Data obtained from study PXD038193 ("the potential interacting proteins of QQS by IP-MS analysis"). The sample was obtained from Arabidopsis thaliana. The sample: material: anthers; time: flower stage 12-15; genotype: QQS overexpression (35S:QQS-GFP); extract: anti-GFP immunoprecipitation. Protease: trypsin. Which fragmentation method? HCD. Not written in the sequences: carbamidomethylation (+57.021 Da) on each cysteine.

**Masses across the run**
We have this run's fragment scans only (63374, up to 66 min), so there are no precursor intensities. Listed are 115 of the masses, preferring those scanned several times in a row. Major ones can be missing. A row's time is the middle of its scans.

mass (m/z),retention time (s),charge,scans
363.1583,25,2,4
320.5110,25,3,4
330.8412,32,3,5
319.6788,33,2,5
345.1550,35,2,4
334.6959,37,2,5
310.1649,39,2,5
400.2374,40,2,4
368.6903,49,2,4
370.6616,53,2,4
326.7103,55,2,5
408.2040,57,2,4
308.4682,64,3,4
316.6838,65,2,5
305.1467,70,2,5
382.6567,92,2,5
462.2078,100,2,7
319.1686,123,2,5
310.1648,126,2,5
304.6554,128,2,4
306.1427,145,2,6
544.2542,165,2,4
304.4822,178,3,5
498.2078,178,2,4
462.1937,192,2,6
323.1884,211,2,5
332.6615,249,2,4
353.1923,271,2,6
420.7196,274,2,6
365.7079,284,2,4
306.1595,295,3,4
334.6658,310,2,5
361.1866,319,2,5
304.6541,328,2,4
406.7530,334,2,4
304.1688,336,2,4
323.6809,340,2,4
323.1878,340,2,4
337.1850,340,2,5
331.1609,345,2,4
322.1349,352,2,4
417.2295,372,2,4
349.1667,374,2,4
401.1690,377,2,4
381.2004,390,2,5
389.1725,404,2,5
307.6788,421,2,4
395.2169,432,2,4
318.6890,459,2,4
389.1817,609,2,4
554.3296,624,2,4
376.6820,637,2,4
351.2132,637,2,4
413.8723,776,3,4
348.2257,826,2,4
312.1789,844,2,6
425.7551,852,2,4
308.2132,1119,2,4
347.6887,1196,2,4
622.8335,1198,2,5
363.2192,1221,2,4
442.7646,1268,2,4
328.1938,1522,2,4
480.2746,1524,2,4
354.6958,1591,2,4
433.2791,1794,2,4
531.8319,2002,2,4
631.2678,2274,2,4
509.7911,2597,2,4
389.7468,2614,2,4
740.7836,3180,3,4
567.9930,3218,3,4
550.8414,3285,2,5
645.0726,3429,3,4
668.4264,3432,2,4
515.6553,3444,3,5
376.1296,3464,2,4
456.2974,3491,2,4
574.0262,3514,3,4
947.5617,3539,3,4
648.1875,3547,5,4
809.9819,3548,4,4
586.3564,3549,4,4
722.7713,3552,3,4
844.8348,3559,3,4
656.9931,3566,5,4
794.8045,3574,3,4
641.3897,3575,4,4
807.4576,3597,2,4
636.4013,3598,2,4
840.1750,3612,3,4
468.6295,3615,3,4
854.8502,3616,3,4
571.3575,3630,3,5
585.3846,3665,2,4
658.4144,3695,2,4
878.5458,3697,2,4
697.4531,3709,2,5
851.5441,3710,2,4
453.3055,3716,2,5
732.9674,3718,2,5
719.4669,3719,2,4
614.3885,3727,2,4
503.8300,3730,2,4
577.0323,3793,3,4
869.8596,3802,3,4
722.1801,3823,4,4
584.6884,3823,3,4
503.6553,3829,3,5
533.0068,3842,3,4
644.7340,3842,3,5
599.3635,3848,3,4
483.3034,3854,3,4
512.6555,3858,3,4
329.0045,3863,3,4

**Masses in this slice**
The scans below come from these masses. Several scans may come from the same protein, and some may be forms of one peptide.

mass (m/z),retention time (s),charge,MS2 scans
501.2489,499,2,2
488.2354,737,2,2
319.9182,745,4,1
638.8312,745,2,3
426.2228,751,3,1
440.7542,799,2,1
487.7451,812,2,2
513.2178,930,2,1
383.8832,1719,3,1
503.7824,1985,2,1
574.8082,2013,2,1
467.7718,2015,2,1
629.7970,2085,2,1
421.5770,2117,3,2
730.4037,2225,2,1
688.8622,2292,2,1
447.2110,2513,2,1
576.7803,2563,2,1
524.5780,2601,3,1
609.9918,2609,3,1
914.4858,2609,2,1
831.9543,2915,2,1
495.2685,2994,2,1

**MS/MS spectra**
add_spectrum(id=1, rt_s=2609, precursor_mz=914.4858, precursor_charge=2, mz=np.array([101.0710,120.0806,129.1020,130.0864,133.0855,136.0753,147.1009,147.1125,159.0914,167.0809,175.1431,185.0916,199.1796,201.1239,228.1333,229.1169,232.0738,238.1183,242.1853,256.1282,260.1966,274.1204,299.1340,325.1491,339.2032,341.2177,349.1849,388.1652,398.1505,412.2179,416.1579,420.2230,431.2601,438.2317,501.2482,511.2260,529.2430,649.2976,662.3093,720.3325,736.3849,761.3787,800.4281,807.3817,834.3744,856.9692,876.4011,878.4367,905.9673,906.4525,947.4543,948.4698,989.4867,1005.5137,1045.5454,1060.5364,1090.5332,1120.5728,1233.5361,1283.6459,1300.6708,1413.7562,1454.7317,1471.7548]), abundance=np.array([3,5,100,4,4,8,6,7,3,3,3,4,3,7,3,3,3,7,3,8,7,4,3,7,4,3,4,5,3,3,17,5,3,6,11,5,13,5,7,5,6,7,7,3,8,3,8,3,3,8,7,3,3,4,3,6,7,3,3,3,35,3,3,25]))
Peak annotations: 129.1020 y1-H2O | 130.0864 y1-NH3 | 147.1125 y1 | 201.1239 a2 | 229.1169 b2 | 242.1853 y2-H2O | 260.1966 y2 | 299.1340 int. PSN | 339.2032 b3-H2O | 341.2177 int. NLL | 412.2179 int. PSNL | 649.2976 y5 | 720.3325 y6 | 736.3849 y13^2 | 800.4281 y14^2 | 834.3744 y7 | 856.9692 y15^2 | 905.9673 precursor-NH3^2 | 947.4543 y8 | 1060.5364 y9 | 1454.7317 y13-NH3 | 1471.7548 y13
Possible identities:
1. DLKPSNLLLNANCDLK (0.99)
Source protein: Mitogen-activated protein kinase 4 (MPK4, Q39024) (or a close relative)

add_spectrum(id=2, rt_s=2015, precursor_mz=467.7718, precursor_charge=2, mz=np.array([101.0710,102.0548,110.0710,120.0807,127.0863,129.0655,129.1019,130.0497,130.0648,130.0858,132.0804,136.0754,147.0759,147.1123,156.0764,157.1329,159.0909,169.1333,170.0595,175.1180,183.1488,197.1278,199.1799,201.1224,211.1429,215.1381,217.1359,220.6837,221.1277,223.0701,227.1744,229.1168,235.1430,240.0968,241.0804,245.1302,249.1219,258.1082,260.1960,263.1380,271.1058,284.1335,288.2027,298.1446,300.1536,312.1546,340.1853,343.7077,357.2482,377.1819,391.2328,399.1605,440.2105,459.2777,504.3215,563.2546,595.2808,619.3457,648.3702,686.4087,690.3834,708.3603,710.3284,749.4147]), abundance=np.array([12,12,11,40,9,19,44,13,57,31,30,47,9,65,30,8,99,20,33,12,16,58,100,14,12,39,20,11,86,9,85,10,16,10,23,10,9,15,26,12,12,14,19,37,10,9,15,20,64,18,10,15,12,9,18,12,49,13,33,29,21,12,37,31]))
Peak annotations: 110.0710 imm H | 156.0764 y1 | 199.1799 a2 | 227.1744 b2 | 284.1335 y3 | 298.1446 y6^2 | 312.1546 int. PVD | 399.1605 y4 | 440.2105 int. PVDGA | 595.2808 y6 | 708.3603 y7
Possible identities:
1. LLLPVDGAH (0.98)
Source protein: Exocyst complex component SEC10b (SEC10b, X5JB51) (or a close relative)

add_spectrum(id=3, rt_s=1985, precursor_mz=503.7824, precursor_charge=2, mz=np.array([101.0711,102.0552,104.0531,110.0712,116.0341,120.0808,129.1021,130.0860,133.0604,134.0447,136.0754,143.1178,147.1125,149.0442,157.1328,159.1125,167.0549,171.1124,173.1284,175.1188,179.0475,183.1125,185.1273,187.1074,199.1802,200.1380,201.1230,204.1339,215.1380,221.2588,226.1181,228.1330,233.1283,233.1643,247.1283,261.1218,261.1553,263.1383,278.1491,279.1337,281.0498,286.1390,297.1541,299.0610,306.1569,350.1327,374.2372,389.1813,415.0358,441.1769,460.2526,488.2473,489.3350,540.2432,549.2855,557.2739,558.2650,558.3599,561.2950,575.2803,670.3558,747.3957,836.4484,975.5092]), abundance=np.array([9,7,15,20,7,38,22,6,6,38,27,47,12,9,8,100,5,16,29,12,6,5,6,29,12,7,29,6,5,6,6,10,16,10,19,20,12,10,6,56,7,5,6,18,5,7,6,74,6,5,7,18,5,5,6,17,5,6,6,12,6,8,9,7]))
Peak annotations: 129.1021 y1-H2O | 130.0860 y1-NH3 | 136.0754 imm Y | 143.1178 a2 | 147.1125 y1 | 171.1124 b2 | 261.1553 y2 | 286.1390 b3 | 374.2372 y3 | 558.3599 y5 | 836.4484 y7
Possible identities:
1. GLDYALLNK (0.99)
Source protein: hypothetical protein (AT9943_LOCUS7747, A0A7G2EBA7)

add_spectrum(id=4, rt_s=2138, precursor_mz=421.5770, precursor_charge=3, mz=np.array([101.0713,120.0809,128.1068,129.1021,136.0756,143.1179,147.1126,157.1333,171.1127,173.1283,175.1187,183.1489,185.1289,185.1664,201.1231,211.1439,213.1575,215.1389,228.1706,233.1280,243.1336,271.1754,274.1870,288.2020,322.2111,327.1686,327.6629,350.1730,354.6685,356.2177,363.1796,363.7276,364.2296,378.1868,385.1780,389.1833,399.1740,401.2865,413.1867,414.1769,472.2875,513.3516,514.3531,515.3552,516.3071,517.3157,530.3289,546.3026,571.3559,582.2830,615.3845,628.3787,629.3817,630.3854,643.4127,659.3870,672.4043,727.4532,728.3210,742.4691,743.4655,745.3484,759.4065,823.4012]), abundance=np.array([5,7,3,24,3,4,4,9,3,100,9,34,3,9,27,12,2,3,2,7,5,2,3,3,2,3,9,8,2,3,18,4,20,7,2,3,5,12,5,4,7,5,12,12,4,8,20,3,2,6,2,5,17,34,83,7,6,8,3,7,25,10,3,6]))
Compared with scan 3, the neutral mass is about 256.16 Da heavier. Recurring here: that scan's b2. Shifted by that mass: scan 3's y2 to 517.3157 (y4 here), y3 to 630.3854 (y5 here).
Peak annotations: 136.0756 imm Y | 143.1179 a2 | 171.1127 b2 | 175.1187 y1 | 274.1870 y2 | 363.7276 y6-NH3^2 | 517.3157 y4 | 630.3854 y5 | 743.4655 y6
Possible identities:
1. GLDYALLN[Deamidated]KVR (0.50)
2. another sequence or form (0.50)
Source protein: hypothetical protein (AT9943_LOCUS7747, A0A7G2EBA7), if the peptide is right

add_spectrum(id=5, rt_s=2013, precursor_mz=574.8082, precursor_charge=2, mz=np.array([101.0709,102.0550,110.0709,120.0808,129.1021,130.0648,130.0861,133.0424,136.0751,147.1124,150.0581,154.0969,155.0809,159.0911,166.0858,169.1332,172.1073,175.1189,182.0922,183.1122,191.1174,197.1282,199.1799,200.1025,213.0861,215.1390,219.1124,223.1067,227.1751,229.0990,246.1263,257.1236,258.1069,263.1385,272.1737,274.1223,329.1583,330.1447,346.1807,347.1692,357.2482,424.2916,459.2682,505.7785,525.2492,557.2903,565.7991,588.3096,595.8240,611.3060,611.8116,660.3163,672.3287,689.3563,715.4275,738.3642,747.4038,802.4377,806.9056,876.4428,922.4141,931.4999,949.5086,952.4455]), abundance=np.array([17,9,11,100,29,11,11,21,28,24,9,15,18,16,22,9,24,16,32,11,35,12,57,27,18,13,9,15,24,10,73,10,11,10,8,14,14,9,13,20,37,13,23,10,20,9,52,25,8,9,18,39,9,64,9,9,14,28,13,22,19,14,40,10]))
Peak annotations: 101.0709 a1 | 102.0550 imm E | 120.0808 imm F | 172.1073 a2 | 175.1189 y1 | 182.0922 b2-H2O | 200.1025 b2 | 329.1583 b3-H2O | 330.1447 b3-NH3 | 346.1807 y3 | 347.1692 b3 | 459.2682 y4 | 565.7991 precursor-H2O^2 | 588.3096 y5 | 672.3287 b6-H2O | 689.3563 y6 | 802.4377 y7 | 931.4999 y8-H2O | 949.5086 y8
Possible identities:
1. QAFLTELGNR (0.99)
Source protein: Exocyst complex component SEC10b (SEC10b, X5JB51) (or a close relative)

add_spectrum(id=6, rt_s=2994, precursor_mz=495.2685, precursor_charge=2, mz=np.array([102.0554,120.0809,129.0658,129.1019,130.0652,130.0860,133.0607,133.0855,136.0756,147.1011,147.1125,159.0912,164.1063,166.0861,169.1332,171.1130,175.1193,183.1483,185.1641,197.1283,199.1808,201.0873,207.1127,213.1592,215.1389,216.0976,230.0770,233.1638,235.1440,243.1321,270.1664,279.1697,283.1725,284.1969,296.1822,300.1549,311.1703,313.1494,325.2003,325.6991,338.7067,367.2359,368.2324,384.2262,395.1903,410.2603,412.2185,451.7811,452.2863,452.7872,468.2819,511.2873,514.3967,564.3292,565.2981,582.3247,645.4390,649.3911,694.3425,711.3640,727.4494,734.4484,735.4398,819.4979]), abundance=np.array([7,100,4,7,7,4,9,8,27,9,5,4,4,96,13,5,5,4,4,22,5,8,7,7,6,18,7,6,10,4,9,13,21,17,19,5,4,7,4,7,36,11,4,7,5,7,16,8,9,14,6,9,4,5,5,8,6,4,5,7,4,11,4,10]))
Peak annotations: 102.0554 imm E | 120.0809 imm F | 166.0861 y1 | 216.0976 b2 | 279.1697 y2 | 300.1549 int. VAE | 311.1703 int. NPV | 313.1494 b3 | 367.2359 int. PVVA | 384.2262 a4 | 395.1903 b4-NH3 | 412.2185 b4 | 511.2873 b5 | 565.2981 b6-NH3 | 582.3247 b6 | 694.3425 b7-NH3 | 711.3640 b7
Possible identities:
1. TNPVVAEIF (0.99)
Source protein: Magnesium-protoporphyrin IX monomethyl ester [oxidative] cyclase, chloroplastic (CRD1, Q9M591)

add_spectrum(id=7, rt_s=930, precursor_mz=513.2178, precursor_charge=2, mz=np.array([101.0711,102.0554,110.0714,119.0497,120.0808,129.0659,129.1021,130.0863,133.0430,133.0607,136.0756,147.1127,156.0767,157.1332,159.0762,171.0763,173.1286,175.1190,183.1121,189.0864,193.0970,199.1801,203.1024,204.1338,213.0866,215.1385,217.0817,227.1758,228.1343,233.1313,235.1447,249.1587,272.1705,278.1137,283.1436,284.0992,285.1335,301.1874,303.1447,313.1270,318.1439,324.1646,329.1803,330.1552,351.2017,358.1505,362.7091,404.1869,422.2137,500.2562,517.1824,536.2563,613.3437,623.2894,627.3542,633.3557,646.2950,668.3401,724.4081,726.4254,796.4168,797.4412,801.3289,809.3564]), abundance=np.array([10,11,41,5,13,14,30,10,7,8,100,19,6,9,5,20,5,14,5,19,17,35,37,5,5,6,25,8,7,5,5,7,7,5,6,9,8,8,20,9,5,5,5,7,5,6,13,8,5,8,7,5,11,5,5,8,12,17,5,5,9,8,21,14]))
Peak annotations: 101.0711 imm Q | 110.0714 imm H | 120.0808 imm F | 136.0756 imm Y | 189.0864 a2 | 217.0817 b2 | 285.1335 y2-H2O | 303.1447 y2 | 646.2950 y5 | 809.3564 y6
Possible identities:
1. TDYNQTHF (0.70)
2. another sequence or form (0.30)
Source protein: Magnesium-protoporphyrin IX monomethyl ester [oxidative] cyclase, chloroplastic (CRD1, Q9M591), if the peptide is right

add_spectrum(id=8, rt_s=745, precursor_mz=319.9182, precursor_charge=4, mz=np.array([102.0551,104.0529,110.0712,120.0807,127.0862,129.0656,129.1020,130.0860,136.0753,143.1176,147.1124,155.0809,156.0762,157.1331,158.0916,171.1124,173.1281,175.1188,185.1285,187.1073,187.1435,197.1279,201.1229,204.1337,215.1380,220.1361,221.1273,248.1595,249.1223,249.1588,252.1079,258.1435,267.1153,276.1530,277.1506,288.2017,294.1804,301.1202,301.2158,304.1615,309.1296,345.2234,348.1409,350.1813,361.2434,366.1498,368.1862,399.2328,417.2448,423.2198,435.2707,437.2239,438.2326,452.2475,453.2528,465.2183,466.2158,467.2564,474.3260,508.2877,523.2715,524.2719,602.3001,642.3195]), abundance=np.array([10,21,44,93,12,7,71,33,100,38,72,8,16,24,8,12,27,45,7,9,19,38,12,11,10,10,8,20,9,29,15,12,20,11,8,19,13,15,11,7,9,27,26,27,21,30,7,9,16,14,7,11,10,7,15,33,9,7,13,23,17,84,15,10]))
Peak annotations: 110.0712 imm H | 120.0807 imm F | 129.1020 y1-H2O | 130.0860 y1-NH3 | 147.1124 y1 | 252.1079 b2 | 277.1506 y2-NH3 | 294.1804 y2 | 309.1296 int. NGH | 348.1409 b3-H2O | 350.1813 y6^2 | 366.1498 b3 | 437.2239 a4 | 465.2183 b4 | 602.3001 y5
Possible identities:
1. HNNVIPNGHFK (0.99)
Source protein: Large ribosomal subunit protein eL13z (RPL13B, P41127) (or a close relative)

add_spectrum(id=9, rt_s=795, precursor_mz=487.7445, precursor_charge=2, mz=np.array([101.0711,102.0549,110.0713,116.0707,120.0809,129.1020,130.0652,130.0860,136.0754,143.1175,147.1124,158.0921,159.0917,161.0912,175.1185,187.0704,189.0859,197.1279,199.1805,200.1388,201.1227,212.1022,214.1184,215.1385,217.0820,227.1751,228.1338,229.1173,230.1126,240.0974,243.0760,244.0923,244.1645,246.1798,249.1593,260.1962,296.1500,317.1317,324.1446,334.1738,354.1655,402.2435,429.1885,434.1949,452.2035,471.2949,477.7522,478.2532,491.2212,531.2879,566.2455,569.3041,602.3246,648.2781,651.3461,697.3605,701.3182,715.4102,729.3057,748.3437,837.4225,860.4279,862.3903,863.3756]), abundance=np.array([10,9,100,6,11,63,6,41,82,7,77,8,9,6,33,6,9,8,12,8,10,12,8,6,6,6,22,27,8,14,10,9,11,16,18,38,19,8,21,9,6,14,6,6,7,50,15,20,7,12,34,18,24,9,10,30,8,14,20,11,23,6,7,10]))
Peak annotations: 101.0711 imm Q | 110.0713 imm H | 129.1020 y1-H2O | 130.0860 y1-NH3 | 136.0754 imm Y | 147.1124 y1 | 159.0917 imm W | 246.1798 y2 | 296.1500 a2 | 324.1446 b2 | 429.1885 int. WQN | 434.1949 b3-H2O | 452.2035 b3 | 566.2455 b4 | 651.3461 y5 | 701.3182 a5 | 729.3057 b5 | 837.4225 y6
Possible identities:
1. HWQNYVK (0.99)
Source protein: Large ribosomal subunit protein eL13z (RPL13B, P41127) (or a close relative)
Probable second peptide in the scan: QEIAEINR [z=2] - 175.1185 y1 | 402.2435 y3 | 531.2879 y4 | 602.3246 y5 | 715.4102 y6

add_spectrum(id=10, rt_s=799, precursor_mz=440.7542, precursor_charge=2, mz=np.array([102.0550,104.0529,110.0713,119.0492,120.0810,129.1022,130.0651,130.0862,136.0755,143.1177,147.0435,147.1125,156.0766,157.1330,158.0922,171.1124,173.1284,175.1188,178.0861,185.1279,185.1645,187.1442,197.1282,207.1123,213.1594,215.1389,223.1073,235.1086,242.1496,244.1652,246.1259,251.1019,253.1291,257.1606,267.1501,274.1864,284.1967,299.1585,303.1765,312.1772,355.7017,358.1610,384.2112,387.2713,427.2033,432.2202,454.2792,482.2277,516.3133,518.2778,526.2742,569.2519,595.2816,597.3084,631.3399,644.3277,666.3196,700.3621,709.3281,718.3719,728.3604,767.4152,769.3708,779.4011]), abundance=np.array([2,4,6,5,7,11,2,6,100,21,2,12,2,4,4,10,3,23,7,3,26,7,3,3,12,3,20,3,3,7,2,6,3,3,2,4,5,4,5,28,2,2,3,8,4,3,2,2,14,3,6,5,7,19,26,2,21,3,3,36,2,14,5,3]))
Peak annotations: 110.0713 imm H | 143.1177 a2 | 158.0922 y1-NH3 | 171.1124 b2 | 175.1188 y1 | 242.1496 int. GIA | 284.1967 b3 | 299.1585 y5^2 | 312.1772 y2 | 355.7017 y6^2 | 384.2112 y7^2 | 427.2033 y3 | 526.2742 y4 | 597.3084 y5 | 767.4152 y7
Possible identities:
1. IGIAVDHR (0.99)
Source protein: Large ribosomal subunit protein eL13z (RPL13B, P41127)

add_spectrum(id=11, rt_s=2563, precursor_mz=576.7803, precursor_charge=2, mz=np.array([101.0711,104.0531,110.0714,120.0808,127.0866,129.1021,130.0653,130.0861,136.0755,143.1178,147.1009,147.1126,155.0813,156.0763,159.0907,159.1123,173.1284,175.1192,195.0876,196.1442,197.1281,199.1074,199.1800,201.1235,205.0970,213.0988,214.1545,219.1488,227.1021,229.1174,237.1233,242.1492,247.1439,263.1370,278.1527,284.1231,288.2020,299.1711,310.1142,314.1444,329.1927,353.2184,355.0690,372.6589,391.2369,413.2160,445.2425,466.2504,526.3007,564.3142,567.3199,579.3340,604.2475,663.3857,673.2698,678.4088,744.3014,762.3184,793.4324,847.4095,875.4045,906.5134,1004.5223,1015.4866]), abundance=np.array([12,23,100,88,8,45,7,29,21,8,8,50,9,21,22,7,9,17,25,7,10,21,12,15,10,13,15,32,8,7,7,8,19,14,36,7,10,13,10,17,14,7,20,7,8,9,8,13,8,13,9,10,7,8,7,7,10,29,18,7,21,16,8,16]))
Peak annotations: 104.0531 imm M | 110.0714 imm H | 120.0808 imm F | 129.1021 y1-H2O | 130.0861 y1-NH3 | 147.1126 y1 | 195.0876 b2 | 278.1527 y2 | 310.1142 b3 | 372.6589 b7-H2O^2 | 391.2369 y3 | 413.2160 y7-H2O^2 | 445.2425 y4-NH3 | 604.2475 b5 | 673.2698 b6-H2O | 744.3014 b7-H2O | 762.3184 b7 | 847.4095 a8 | 875.4045 b8 | 1015.4866 y9
Possible identities:
1. HGDFFSALMK (0.99)
Source protein: Magnesium-protoporphyrin IX monomethyl ester [oxidative] cyclase, chloroplastic (CRD1, Q9M591)

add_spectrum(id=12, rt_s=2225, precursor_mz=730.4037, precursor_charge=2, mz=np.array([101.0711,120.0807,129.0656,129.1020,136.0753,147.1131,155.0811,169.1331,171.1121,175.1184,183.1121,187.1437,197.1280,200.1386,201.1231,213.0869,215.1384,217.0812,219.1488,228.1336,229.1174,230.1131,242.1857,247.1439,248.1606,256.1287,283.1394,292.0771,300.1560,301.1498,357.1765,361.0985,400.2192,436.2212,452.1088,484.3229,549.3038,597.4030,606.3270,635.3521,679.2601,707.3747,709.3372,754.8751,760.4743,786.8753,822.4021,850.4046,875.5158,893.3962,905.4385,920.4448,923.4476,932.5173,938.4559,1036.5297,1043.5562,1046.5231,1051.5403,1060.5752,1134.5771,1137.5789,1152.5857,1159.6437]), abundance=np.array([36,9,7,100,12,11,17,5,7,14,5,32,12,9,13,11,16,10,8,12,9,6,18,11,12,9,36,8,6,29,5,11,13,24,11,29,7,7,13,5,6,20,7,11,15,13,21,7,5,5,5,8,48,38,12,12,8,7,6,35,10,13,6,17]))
Peak annotations: 101.0711 imm Q | 136.0753 imm Y | 155.0811 b2-H2O | 175.1184 y1 | 283.1394 b3-H2O | 301.1498 b3 | 400.2192 b4 | 484.3229 y4 | 597.4030 y5 | 635.3521 y11-H2O^2 | 760.4743 y6 | 932.5173 y8 | 1043.5562 y9-NH3 | 1060.5752 y9 | 1159.6437 y10
Possible identities:
1. ATQVQGDYLPIVR (0.90)
Source protein: Large ribosomal subunit protein eL13z (RPL13B, P41127)

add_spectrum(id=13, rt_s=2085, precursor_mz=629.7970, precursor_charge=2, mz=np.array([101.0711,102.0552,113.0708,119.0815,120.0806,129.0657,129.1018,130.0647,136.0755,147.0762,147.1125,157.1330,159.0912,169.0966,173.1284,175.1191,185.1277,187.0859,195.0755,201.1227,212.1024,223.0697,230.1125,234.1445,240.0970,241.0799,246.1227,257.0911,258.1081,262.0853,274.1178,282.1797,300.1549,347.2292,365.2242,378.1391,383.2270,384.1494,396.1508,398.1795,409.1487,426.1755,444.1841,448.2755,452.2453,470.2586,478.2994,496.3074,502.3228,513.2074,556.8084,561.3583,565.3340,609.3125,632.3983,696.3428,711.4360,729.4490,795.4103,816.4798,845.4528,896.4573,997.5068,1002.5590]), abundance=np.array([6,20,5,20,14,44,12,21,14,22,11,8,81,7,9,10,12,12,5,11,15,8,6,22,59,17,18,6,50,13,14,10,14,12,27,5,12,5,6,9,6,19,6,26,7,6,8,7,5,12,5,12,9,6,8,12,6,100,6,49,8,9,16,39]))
Peak annotations: 120.0806 imm F | 159.0912 imm W | 175.1191 y1 | 262.0853 b2 | 609.3125 y4 | 696.3428 y5 | 795.4103 y6 | 896.4573 y7 | 997.5068 y8
Possible identities:
1. TCTTVSWTFR (0.99)
Source protein: AT-rich interactive domain-containing protein 3 (ARID3, Q940Y3) (or a close relative)
Probable second peptide in the scan: EQWSPALTISK [z=2] - 147.1125 y1 | 234.1445 y2 | 258.1081 b2 | 347.2292 y3 | 444.1841 b3 | 448.2755 y4 | 561.3583 y5 | 632.3983 y6 | 729.4490 y7 | 816.4798 y8 | 1002.5590 y9

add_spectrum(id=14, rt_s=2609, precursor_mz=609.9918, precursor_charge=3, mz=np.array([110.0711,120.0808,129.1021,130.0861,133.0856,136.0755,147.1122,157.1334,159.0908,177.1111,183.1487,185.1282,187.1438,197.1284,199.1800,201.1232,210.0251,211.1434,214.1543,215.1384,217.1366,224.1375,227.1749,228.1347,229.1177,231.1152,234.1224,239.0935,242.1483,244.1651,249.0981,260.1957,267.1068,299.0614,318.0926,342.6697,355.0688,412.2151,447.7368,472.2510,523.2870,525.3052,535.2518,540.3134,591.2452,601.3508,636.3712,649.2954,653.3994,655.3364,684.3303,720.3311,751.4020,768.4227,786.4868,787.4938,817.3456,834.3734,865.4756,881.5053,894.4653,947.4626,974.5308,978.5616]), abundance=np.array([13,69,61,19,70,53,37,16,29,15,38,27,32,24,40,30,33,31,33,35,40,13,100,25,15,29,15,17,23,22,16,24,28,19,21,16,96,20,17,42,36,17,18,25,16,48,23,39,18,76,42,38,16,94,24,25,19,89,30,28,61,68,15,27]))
Same neutral mass as scan 1, in a different charge state and at about the same time. Recurring here: scan 1's b2, y1, y2, y5, y6, y7 and y8.
Peak annotations: 129.1021 y1-H2O | 130.0861 y1-NH3 | 147.1122 y1 | 201.1232 a2 | 229.1177 b2 | 260.1957 y2 | 412.2151 int. PSNL | 523.2870 b5-H2O | 535.2518 y4 | 649.2954 y5 | 655.3364 b6 | 720.3311 y6 | 751.4020 b7-NH3 | 768.4227 b7 | 817.3456 y7-NH3 | 834.3734 y7 | 881.5053 b8 | 947.4626 y8
Possible identities:
1. DLKPSNLLLNANCDLK (0.99)
Source protein: Mitogen-activated protein kinase 4 (MPK4, Q39024) (or a close relative)

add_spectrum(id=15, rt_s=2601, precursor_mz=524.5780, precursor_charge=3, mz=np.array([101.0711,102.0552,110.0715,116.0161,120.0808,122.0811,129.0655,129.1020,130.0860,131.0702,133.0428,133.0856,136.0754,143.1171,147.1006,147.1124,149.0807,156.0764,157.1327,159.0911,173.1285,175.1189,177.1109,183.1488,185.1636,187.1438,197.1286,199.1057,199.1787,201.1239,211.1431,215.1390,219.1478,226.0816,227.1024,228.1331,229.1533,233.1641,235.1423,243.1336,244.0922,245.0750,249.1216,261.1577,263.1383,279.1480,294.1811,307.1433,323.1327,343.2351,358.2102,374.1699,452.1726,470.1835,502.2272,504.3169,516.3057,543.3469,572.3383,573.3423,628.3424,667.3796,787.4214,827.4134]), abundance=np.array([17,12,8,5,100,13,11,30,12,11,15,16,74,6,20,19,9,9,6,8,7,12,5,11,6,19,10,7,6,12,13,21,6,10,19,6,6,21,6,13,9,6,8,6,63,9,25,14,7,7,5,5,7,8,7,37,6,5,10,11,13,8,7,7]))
Peak annotations: 101.0711 imm Q | 102.0552 a1 | 120.0808 imm F | 129.1020 y1-H2O | 130.0860 y1-NH3 | 133.0428 imm C(cam) | 136.0754 imm Y | 147.1124 y1 | 226.0816 b2-H2O | 244.0922 b2 | 294.1811 y2 | 323.1327 b3-H2O | 358.2102 int. PIF | 374.1699 int. PEF | 452.1726 b4-H2O | 470.1835 b4 | 502.2272 int. PEFQ | 504.3169 y4 | 667.3796 y5 | 827.4134 y6
Possible identities:
1. ENPEFQCYPIFK (0.99)
Source protein: Magnesium-protoporphyrin IX monomethyl ester [oxidative] cyclase, chloroplastic (CRD1, Q9M591)

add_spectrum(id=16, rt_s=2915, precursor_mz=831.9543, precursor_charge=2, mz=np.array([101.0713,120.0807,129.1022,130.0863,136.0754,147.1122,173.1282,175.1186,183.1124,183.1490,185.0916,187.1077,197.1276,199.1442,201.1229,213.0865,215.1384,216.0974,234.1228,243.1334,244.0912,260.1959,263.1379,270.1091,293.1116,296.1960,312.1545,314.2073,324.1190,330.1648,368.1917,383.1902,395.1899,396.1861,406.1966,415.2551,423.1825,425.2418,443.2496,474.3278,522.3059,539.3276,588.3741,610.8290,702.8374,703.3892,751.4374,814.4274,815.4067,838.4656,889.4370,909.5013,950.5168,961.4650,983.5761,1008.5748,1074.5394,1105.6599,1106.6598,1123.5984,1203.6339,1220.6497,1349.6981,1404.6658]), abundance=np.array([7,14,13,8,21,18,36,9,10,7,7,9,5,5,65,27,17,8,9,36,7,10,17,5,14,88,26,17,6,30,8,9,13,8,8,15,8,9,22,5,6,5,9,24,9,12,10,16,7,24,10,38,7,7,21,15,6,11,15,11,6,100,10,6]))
Peak annotations: 129.1022 y1-H2O | 130.0863 y1-NH3 | 136.0754 imm Y | 147.1122 y1 | 173.1282 a2 | 183.1124 b2-H2O | 185.0916 int. PD-CO | 197.1276 int. TL-H2O | 201.1229 b2 | 213.0865 int. PD | 215.1384 int. TL | 216.0974 int. NT | 243.1334 int. IE | 260.1959 y2 | 296.1960 b3-H2O | 312.1545 int. PDV | 314.2073 b3 | 330.1648 int. SIE | 383.1902 int. PDVA | 415.2551 a4 | 425.2418 b4-H2O | 443.2496 b4 | 474.3278 y4 | 588.3741 y5 | 610.8290 y11^2 | 751.4374 y6 | 838.4656 y7 | 909.5013 y8 | 1008.5748 y9 | 1123.5984 y10 | 1203.6339 y11-NH3 | 1220.6497 y11 | 1349.6981 y12
Possible identities:
1. LSIEPDVASYNTLIK (0.99)
Source protein: Small ribosomal subunit protein mS79 (rPPR3b) (At3g13160, Q9LK57)

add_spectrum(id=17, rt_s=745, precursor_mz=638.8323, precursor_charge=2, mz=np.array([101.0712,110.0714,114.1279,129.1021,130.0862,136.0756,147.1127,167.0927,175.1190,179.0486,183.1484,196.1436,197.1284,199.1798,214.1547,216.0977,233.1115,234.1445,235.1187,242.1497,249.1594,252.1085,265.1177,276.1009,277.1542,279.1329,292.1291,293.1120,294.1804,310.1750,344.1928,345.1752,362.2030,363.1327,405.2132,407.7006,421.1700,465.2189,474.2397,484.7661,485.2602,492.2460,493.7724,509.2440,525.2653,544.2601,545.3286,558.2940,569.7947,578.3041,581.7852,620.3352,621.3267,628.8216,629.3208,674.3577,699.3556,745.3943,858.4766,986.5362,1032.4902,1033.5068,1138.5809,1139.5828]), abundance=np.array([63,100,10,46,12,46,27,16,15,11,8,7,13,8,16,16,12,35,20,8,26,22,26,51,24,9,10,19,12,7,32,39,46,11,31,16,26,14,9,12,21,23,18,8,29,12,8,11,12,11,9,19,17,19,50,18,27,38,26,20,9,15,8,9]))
The same neutral mass as scan 8, in a different charge state and at about the same time. Recurring here: scan 8's b2, b4, y1 and y2.
Peak annotations: 110.0714 imm H | 129.1021 y1-H2O | 130.0862 y1-NH3 | 147.1127 y1 | 252.1085 b2 | 277.1542 y2-NH3 | 294.1804 y2 | 465.2189 b4 | 492.2460 b9^2 | 578.3041 b5 | 699.3556 y6 | 1139.5828 y10
Possible identities:
1. HNNVIPNGHFK (0.99)
Source protein: Large ribosomal subunit protein eL13z (RPL13B, P41127) (or a close relative)

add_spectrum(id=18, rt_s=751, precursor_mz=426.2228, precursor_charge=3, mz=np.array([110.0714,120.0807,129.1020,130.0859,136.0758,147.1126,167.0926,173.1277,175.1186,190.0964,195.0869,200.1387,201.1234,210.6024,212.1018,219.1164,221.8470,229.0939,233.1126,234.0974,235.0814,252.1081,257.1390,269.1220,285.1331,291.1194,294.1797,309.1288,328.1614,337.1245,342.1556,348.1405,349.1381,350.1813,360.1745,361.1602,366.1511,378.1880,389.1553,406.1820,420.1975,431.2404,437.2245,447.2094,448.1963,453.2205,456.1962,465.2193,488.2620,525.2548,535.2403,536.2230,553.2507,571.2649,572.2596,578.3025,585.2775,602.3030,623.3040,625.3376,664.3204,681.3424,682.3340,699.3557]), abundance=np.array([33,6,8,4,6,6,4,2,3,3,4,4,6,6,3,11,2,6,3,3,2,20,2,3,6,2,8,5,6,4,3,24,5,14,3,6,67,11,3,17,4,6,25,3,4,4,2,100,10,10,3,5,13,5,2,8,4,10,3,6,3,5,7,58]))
The same neutral mass as scan 8, in a different charge state and at about the same time. Shared peaks include that scan's b2, b3, b4, y1, y2, y5 and y6^2.
Peak annotations: 110.0714 imm H | 120.0807 imm F | 129.1020 y1-H2O | 130.0859 y1-NH3 | 147.1126 y1 | 167.0926 int. GH-CO | 195.0869 int. GH | 212.1018 int. PN | 229.0939 int. NN | 233.1126 b4^2 | 234.0974 b2-H2O | 235.0814 b2-NH3 | 252.1081 b2 | 257.1390 int. HF-CO | 269.1220 int. PNG | 285.1331 int. HF | 294.1797 y2 | 309.1288 int. NGH | 328.1614 int. NNV | 342.1556 int. GHF | 348.1405 b3-H2O | 350.1813 y6^2 | 366.1511 b3 | 406.1820 int. PNGH | 431.2404 y3 | 437.2245 a4 | 447.2094 b4-H2O | 448.1963 b4-NH3 | 456.1962 int. NGHF | 465.2193 b4 | 488.2620 y4 | 553.2507 int. PNGHF | 578.3025 b5 | 585.2775 y5-NH3 | 602.3030 y5 | 682.3340 y6-NH3 | 699.3557 y6
Possible identities:
1. HNNVIPNGHFK (0.99)
Source protein: Large ribosomal subunit protein eL13z (RPL13B, P41127) (or a close relative)

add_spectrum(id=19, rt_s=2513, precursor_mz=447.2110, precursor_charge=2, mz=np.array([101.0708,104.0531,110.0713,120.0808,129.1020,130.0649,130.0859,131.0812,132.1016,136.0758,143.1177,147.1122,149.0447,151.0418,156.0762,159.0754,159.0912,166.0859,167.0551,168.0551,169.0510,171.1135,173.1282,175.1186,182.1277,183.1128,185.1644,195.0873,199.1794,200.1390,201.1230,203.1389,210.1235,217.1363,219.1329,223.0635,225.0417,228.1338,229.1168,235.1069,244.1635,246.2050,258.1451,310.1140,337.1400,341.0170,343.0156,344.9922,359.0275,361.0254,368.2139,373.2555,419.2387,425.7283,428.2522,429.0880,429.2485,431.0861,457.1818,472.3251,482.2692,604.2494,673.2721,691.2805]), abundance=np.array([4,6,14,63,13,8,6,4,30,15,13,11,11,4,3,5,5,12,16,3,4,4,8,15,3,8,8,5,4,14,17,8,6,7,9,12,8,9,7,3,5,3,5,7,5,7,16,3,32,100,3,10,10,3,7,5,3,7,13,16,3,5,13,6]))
Relative to scan 11, this peptide measures about 259.14 Da lighter. Recurring here: that scan's b2, b3 and b5. Shifted by that mass: that scan's y3 to 132.1016 (y1 here).
Peak annotations: 110.0713 imm H | 120.0808 imm F | 132.1016 y1 | 195.0873 b2 | 203.1389 y2 | 310.1140 b3 | 337.1400 b6-H2O^2 | 457.1818 b4 | 604.2494 b5 | 673.2721 b6-H2O | 691.2805 b6
Possible identities:
1. HGDFFSAL (0.99)
Source protein: Magnesium-protoporphyrin IX monomethyl ester [oxidative] cyclase, chloroplastic (CRD1, Q9M591)

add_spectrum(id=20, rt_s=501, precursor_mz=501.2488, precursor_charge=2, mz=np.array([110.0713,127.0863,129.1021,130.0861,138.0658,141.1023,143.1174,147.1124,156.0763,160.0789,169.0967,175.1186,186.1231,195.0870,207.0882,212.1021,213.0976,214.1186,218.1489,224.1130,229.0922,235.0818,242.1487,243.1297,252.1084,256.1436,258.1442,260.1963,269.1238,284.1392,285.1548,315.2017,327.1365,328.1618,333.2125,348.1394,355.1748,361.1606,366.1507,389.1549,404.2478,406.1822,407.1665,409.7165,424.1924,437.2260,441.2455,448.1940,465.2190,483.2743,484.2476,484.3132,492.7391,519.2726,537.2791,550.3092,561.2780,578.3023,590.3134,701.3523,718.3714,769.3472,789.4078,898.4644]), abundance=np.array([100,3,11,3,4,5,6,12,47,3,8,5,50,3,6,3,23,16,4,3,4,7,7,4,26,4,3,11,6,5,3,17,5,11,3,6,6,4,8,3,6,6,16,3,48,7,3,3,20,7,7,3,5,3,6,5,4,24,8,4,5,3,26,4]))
Compared with scan 8, the neutral mass is about 275.16 Da lighter. Shared peaks include scan 8's b2, b3 and b4. Moved by the same mass: scan 8's y5 to 327.1365 (y3 here).
Peak annotations: 110.0713 imm H | 138.0658 y1-H2O | 156.0763 y1 | 186.1231 int. NV-CO | 195.0870 y2-H2O | 212.1021 int. PN | 213.0976 y2 | 214.1186 int. NV | 224.1130 a2 | 229.0922 int. NN | 235.0818 b2-NH3 | 252.1084 b2 | 269.1238 int. PNG | 327.1365 y3 | 328.1618 int. NNV | 348.1394 b3-H2O | 366.1507 b3 | 406.1822 y4-H2O | 407.1665 y4-NH3 | 424.1924 y4 | 437.2260 a4 | 441.2455 int. NNVI | 448.1940 b4-NH3 | 465.2190 b4 | 492.7391 precursor-NH3^2 | 537.2791 y5 | 550.3092 a5 | 561.2780 b5-NH3 | 578.3023 b5
Possible identities:
1. HNNVIPNGH (0.99)
Source protein: Large ribosomal subunit protein eL13z (RPL13B, P41127) (or a close relative)

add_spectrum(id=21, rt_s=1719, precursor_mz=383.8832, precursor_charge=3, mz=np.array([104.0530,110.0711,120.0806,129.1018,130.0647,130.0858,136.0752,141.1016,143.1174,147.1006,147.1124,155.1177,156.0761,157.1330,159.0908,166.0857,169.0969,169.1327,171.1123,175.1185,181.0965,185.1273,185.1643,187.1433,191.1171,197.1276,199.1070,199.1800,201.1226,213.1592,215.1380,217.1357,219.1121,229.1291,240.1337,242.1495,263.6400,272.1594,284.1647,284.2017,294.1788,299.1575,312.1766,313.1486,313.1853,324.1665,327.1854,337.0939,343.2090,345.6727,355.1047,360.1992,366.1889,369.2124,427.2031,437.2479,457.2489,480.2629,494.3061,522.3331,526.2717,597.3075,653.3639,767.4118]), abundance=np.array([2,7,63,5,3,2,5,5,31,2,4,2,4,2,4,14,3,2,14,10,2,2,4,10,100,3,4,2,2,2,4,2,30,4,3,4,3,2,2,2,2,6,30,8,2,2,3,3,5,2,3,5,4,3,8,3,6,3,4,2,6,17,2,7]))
Relative to scan 10, this peptide measures about 269.13 Da heavier. Shared peaks include that scan's y1, y2, y3, y4, y5, y5^2 and y7.
Peak annotations: 110.0711 imm H | 141.1016 a2 | 169.0969 b2 | 175.1185 y1 | 242.1495 a3 | 263.6400 y4^2 | 272.1594 int. TIG | 299.1575 y5^2 | 312.1766 y2 | 369.2124 int. PTIG | 427.2031 y3 | 526.2717 y4 | 597.3075 y5 | 767.4118 y7
Possible identities:
1. APTIGIAVDHR (0.99)
Source protein: Large ribosomal subunit protein eL13z (RPL13B, P41127)

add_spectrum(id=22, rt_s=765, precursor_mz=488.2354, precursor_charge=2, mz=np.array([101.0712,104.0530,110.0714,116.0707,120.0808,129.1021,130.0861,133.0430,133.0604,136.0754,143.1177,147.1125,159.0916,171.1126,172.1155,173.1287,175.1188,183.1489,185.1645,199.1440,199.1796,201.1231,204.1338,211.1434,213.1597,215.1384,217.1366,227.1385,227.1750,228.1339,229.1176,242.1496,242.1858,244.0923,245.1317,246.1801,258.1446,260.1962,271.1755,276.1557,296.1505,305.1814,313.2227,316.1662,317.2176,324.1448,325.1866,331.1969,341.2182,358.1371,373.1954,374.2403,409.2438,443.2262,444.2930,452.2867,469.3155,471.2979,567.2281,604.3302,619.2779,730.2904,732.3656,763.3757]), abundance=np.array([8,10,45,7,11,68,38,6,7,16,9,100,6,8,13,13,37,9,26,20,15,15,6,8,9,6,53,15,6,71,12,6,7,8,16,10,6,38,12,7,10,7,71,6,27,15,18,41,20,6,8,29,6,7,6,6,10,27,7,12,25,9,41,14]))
Compared with scan 9, this peptide measures about 0.98 Da heavier. Recurring here: that scan's b2, y1 and y2. Shifted by that mass: that scan's b4 to 567.2281, b5 to 730.2904.
Peak annotations: 101.0712 imm Q | 110.0714 imm H | 129.1021 y1-H2O | 130.0861 y1-NH3 | 136.0754 imm Y | 147.1125 y1 | 159.0916 imm W | 246.1801 y2 | 296.1505 a2 | 324.1448 b2 | 409.2438 y3 | 567.2281 b4 | 730.2904 b5
Possible identities:
1. HWQN[Deamidated]YVK (0.90)
Source protein: Large ribosomal subunit protein eL13z (RPL13B, P41127) (or a close relative)

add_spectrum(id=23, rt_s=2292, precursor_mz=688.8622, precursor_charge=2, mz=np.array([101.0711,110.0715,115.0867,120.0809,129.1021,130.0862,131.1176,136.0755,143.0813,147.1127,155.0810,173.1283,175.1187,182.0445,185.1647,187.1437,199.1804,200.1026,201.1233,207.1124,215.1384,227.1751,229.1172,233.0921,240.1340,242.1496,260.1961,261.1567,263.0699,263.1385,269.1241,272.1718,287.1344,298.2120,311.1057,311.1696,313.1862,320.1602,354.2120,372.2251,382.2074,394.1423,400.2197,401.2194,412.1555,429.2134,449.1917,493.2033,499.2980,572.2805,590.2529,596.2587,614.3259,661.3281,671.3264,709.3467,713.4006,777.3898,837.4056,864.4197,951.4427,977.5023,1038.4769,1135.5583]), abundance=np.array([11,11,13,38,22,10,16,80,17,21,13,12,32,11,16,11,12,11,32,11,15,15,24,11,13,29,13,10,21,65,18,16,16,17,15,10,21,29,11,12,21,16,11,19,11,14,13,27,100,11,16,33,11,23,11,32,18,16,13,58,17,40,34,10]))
Peak annotations: 115.0867 a2 | 136.0755 imm Y | 143.0813 b2 | 175.1187 y1 | 200.1026 b3 | 269.1241 b4-H2O | 287.1344 b4 | 372.2251 a5 | 382.2074 b5-H2O | 400.2197 b5 | 499.2980 y4 | 614.3259 y5 | 777.3898 y6 | 864.4197 y7 | 977.5023 y8
Possible identities:
1. AAGSLLSYDPNLR (0.99)
Source protein: Probable fructokinase-7 (At5g51830, Q9FLH8)

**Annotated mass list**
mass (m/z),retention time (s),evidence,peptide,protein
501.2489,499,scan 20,HNNVIPNGH,RPL13B (or a close relative)
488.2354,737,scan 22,HWQN[Deamidated]YVK,RPL13B (or a close relative)
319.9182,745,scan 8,HNNVIPNGHFK,RPL13B (or a close relative)
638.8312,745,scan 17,HNNVIPNGHFK,RPL13B (or a close relative)
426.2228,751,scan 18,HNNVIPNGHFK,RPL13B (or a close relative)
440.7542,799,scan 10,IGIAVDHR,RPL13B
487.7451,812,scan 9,HWQNYVK,RPL13B (or a close relative)
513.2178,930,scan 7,TDYNQTHF (uncertain),"CRD1, if the peptide is right"
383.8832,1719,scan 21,APTIGIAVDHR,RPL13B
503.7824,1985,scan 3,GLDYALLNK,hypothetical protein (A0A7G2EBA7)
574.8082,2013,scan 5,QAFLTELGNR,SEC10b (or a close relative)
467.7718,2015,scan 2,LLLPVDGAH,SEC10b (or a close relative)
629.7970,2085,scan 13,TCTTVSWTFR,ARID3 (or a close relative)
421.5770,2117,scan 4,GLDYALLN[Deamidated]KVR (uncertain),"hypothetical protein (A0A7G2EBA7), if the peptide is right"
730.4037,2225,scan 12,ATQVQGDYLPIVR,RPL13B
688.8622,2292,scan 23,AAGSLLSYDPNLR,At5g51830
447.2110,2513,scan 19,HGDFFSAL,CRD1
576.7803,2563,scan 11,HGDFFSALMK,CRD1
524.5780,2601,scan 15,ENPEFQCYPIFK,CRD1
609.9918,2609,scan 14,DLKPSNLLLNANCDLK,MPK4 (or a close relative)
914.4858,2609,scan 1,DLKPSNLLLNANCDLK,MPK4 (or a close relative)
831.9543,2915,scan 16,LSIEPDVASYNTLIK,At3g13160
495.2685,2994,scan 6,TNPVVAEIF,CRD1

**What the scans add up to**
- Scans 2 and 5: 2 peptides of Exocyst complex component SEC10b (SEC10b, X5JB51). These scans cover residues 622-630 and 717-726 of its 829 residues. Each could also come from a close relative.
- Scans 6, 11, 15 and 19: 4 peptides of Magnesium-protoporphyrin IX monomethyl ester [oxidative] cyclase, chloroplastic (CRD1, Q9M591). These scans cover residues 160-168, 236-247 and 259-268 of its 409 residues. Scan 7 may belong here too.
- Scans 8, 9, 10, 12, 17, 18, 20, 21 and 22: 6 peptides of Large ribosomal subunit protein eL13z (RPL13B, P41127). These scans cover residues 3-13, 15-21, 89-99 and 145-157 of its 206 residues. 3 of the peptides could also come from a close relative.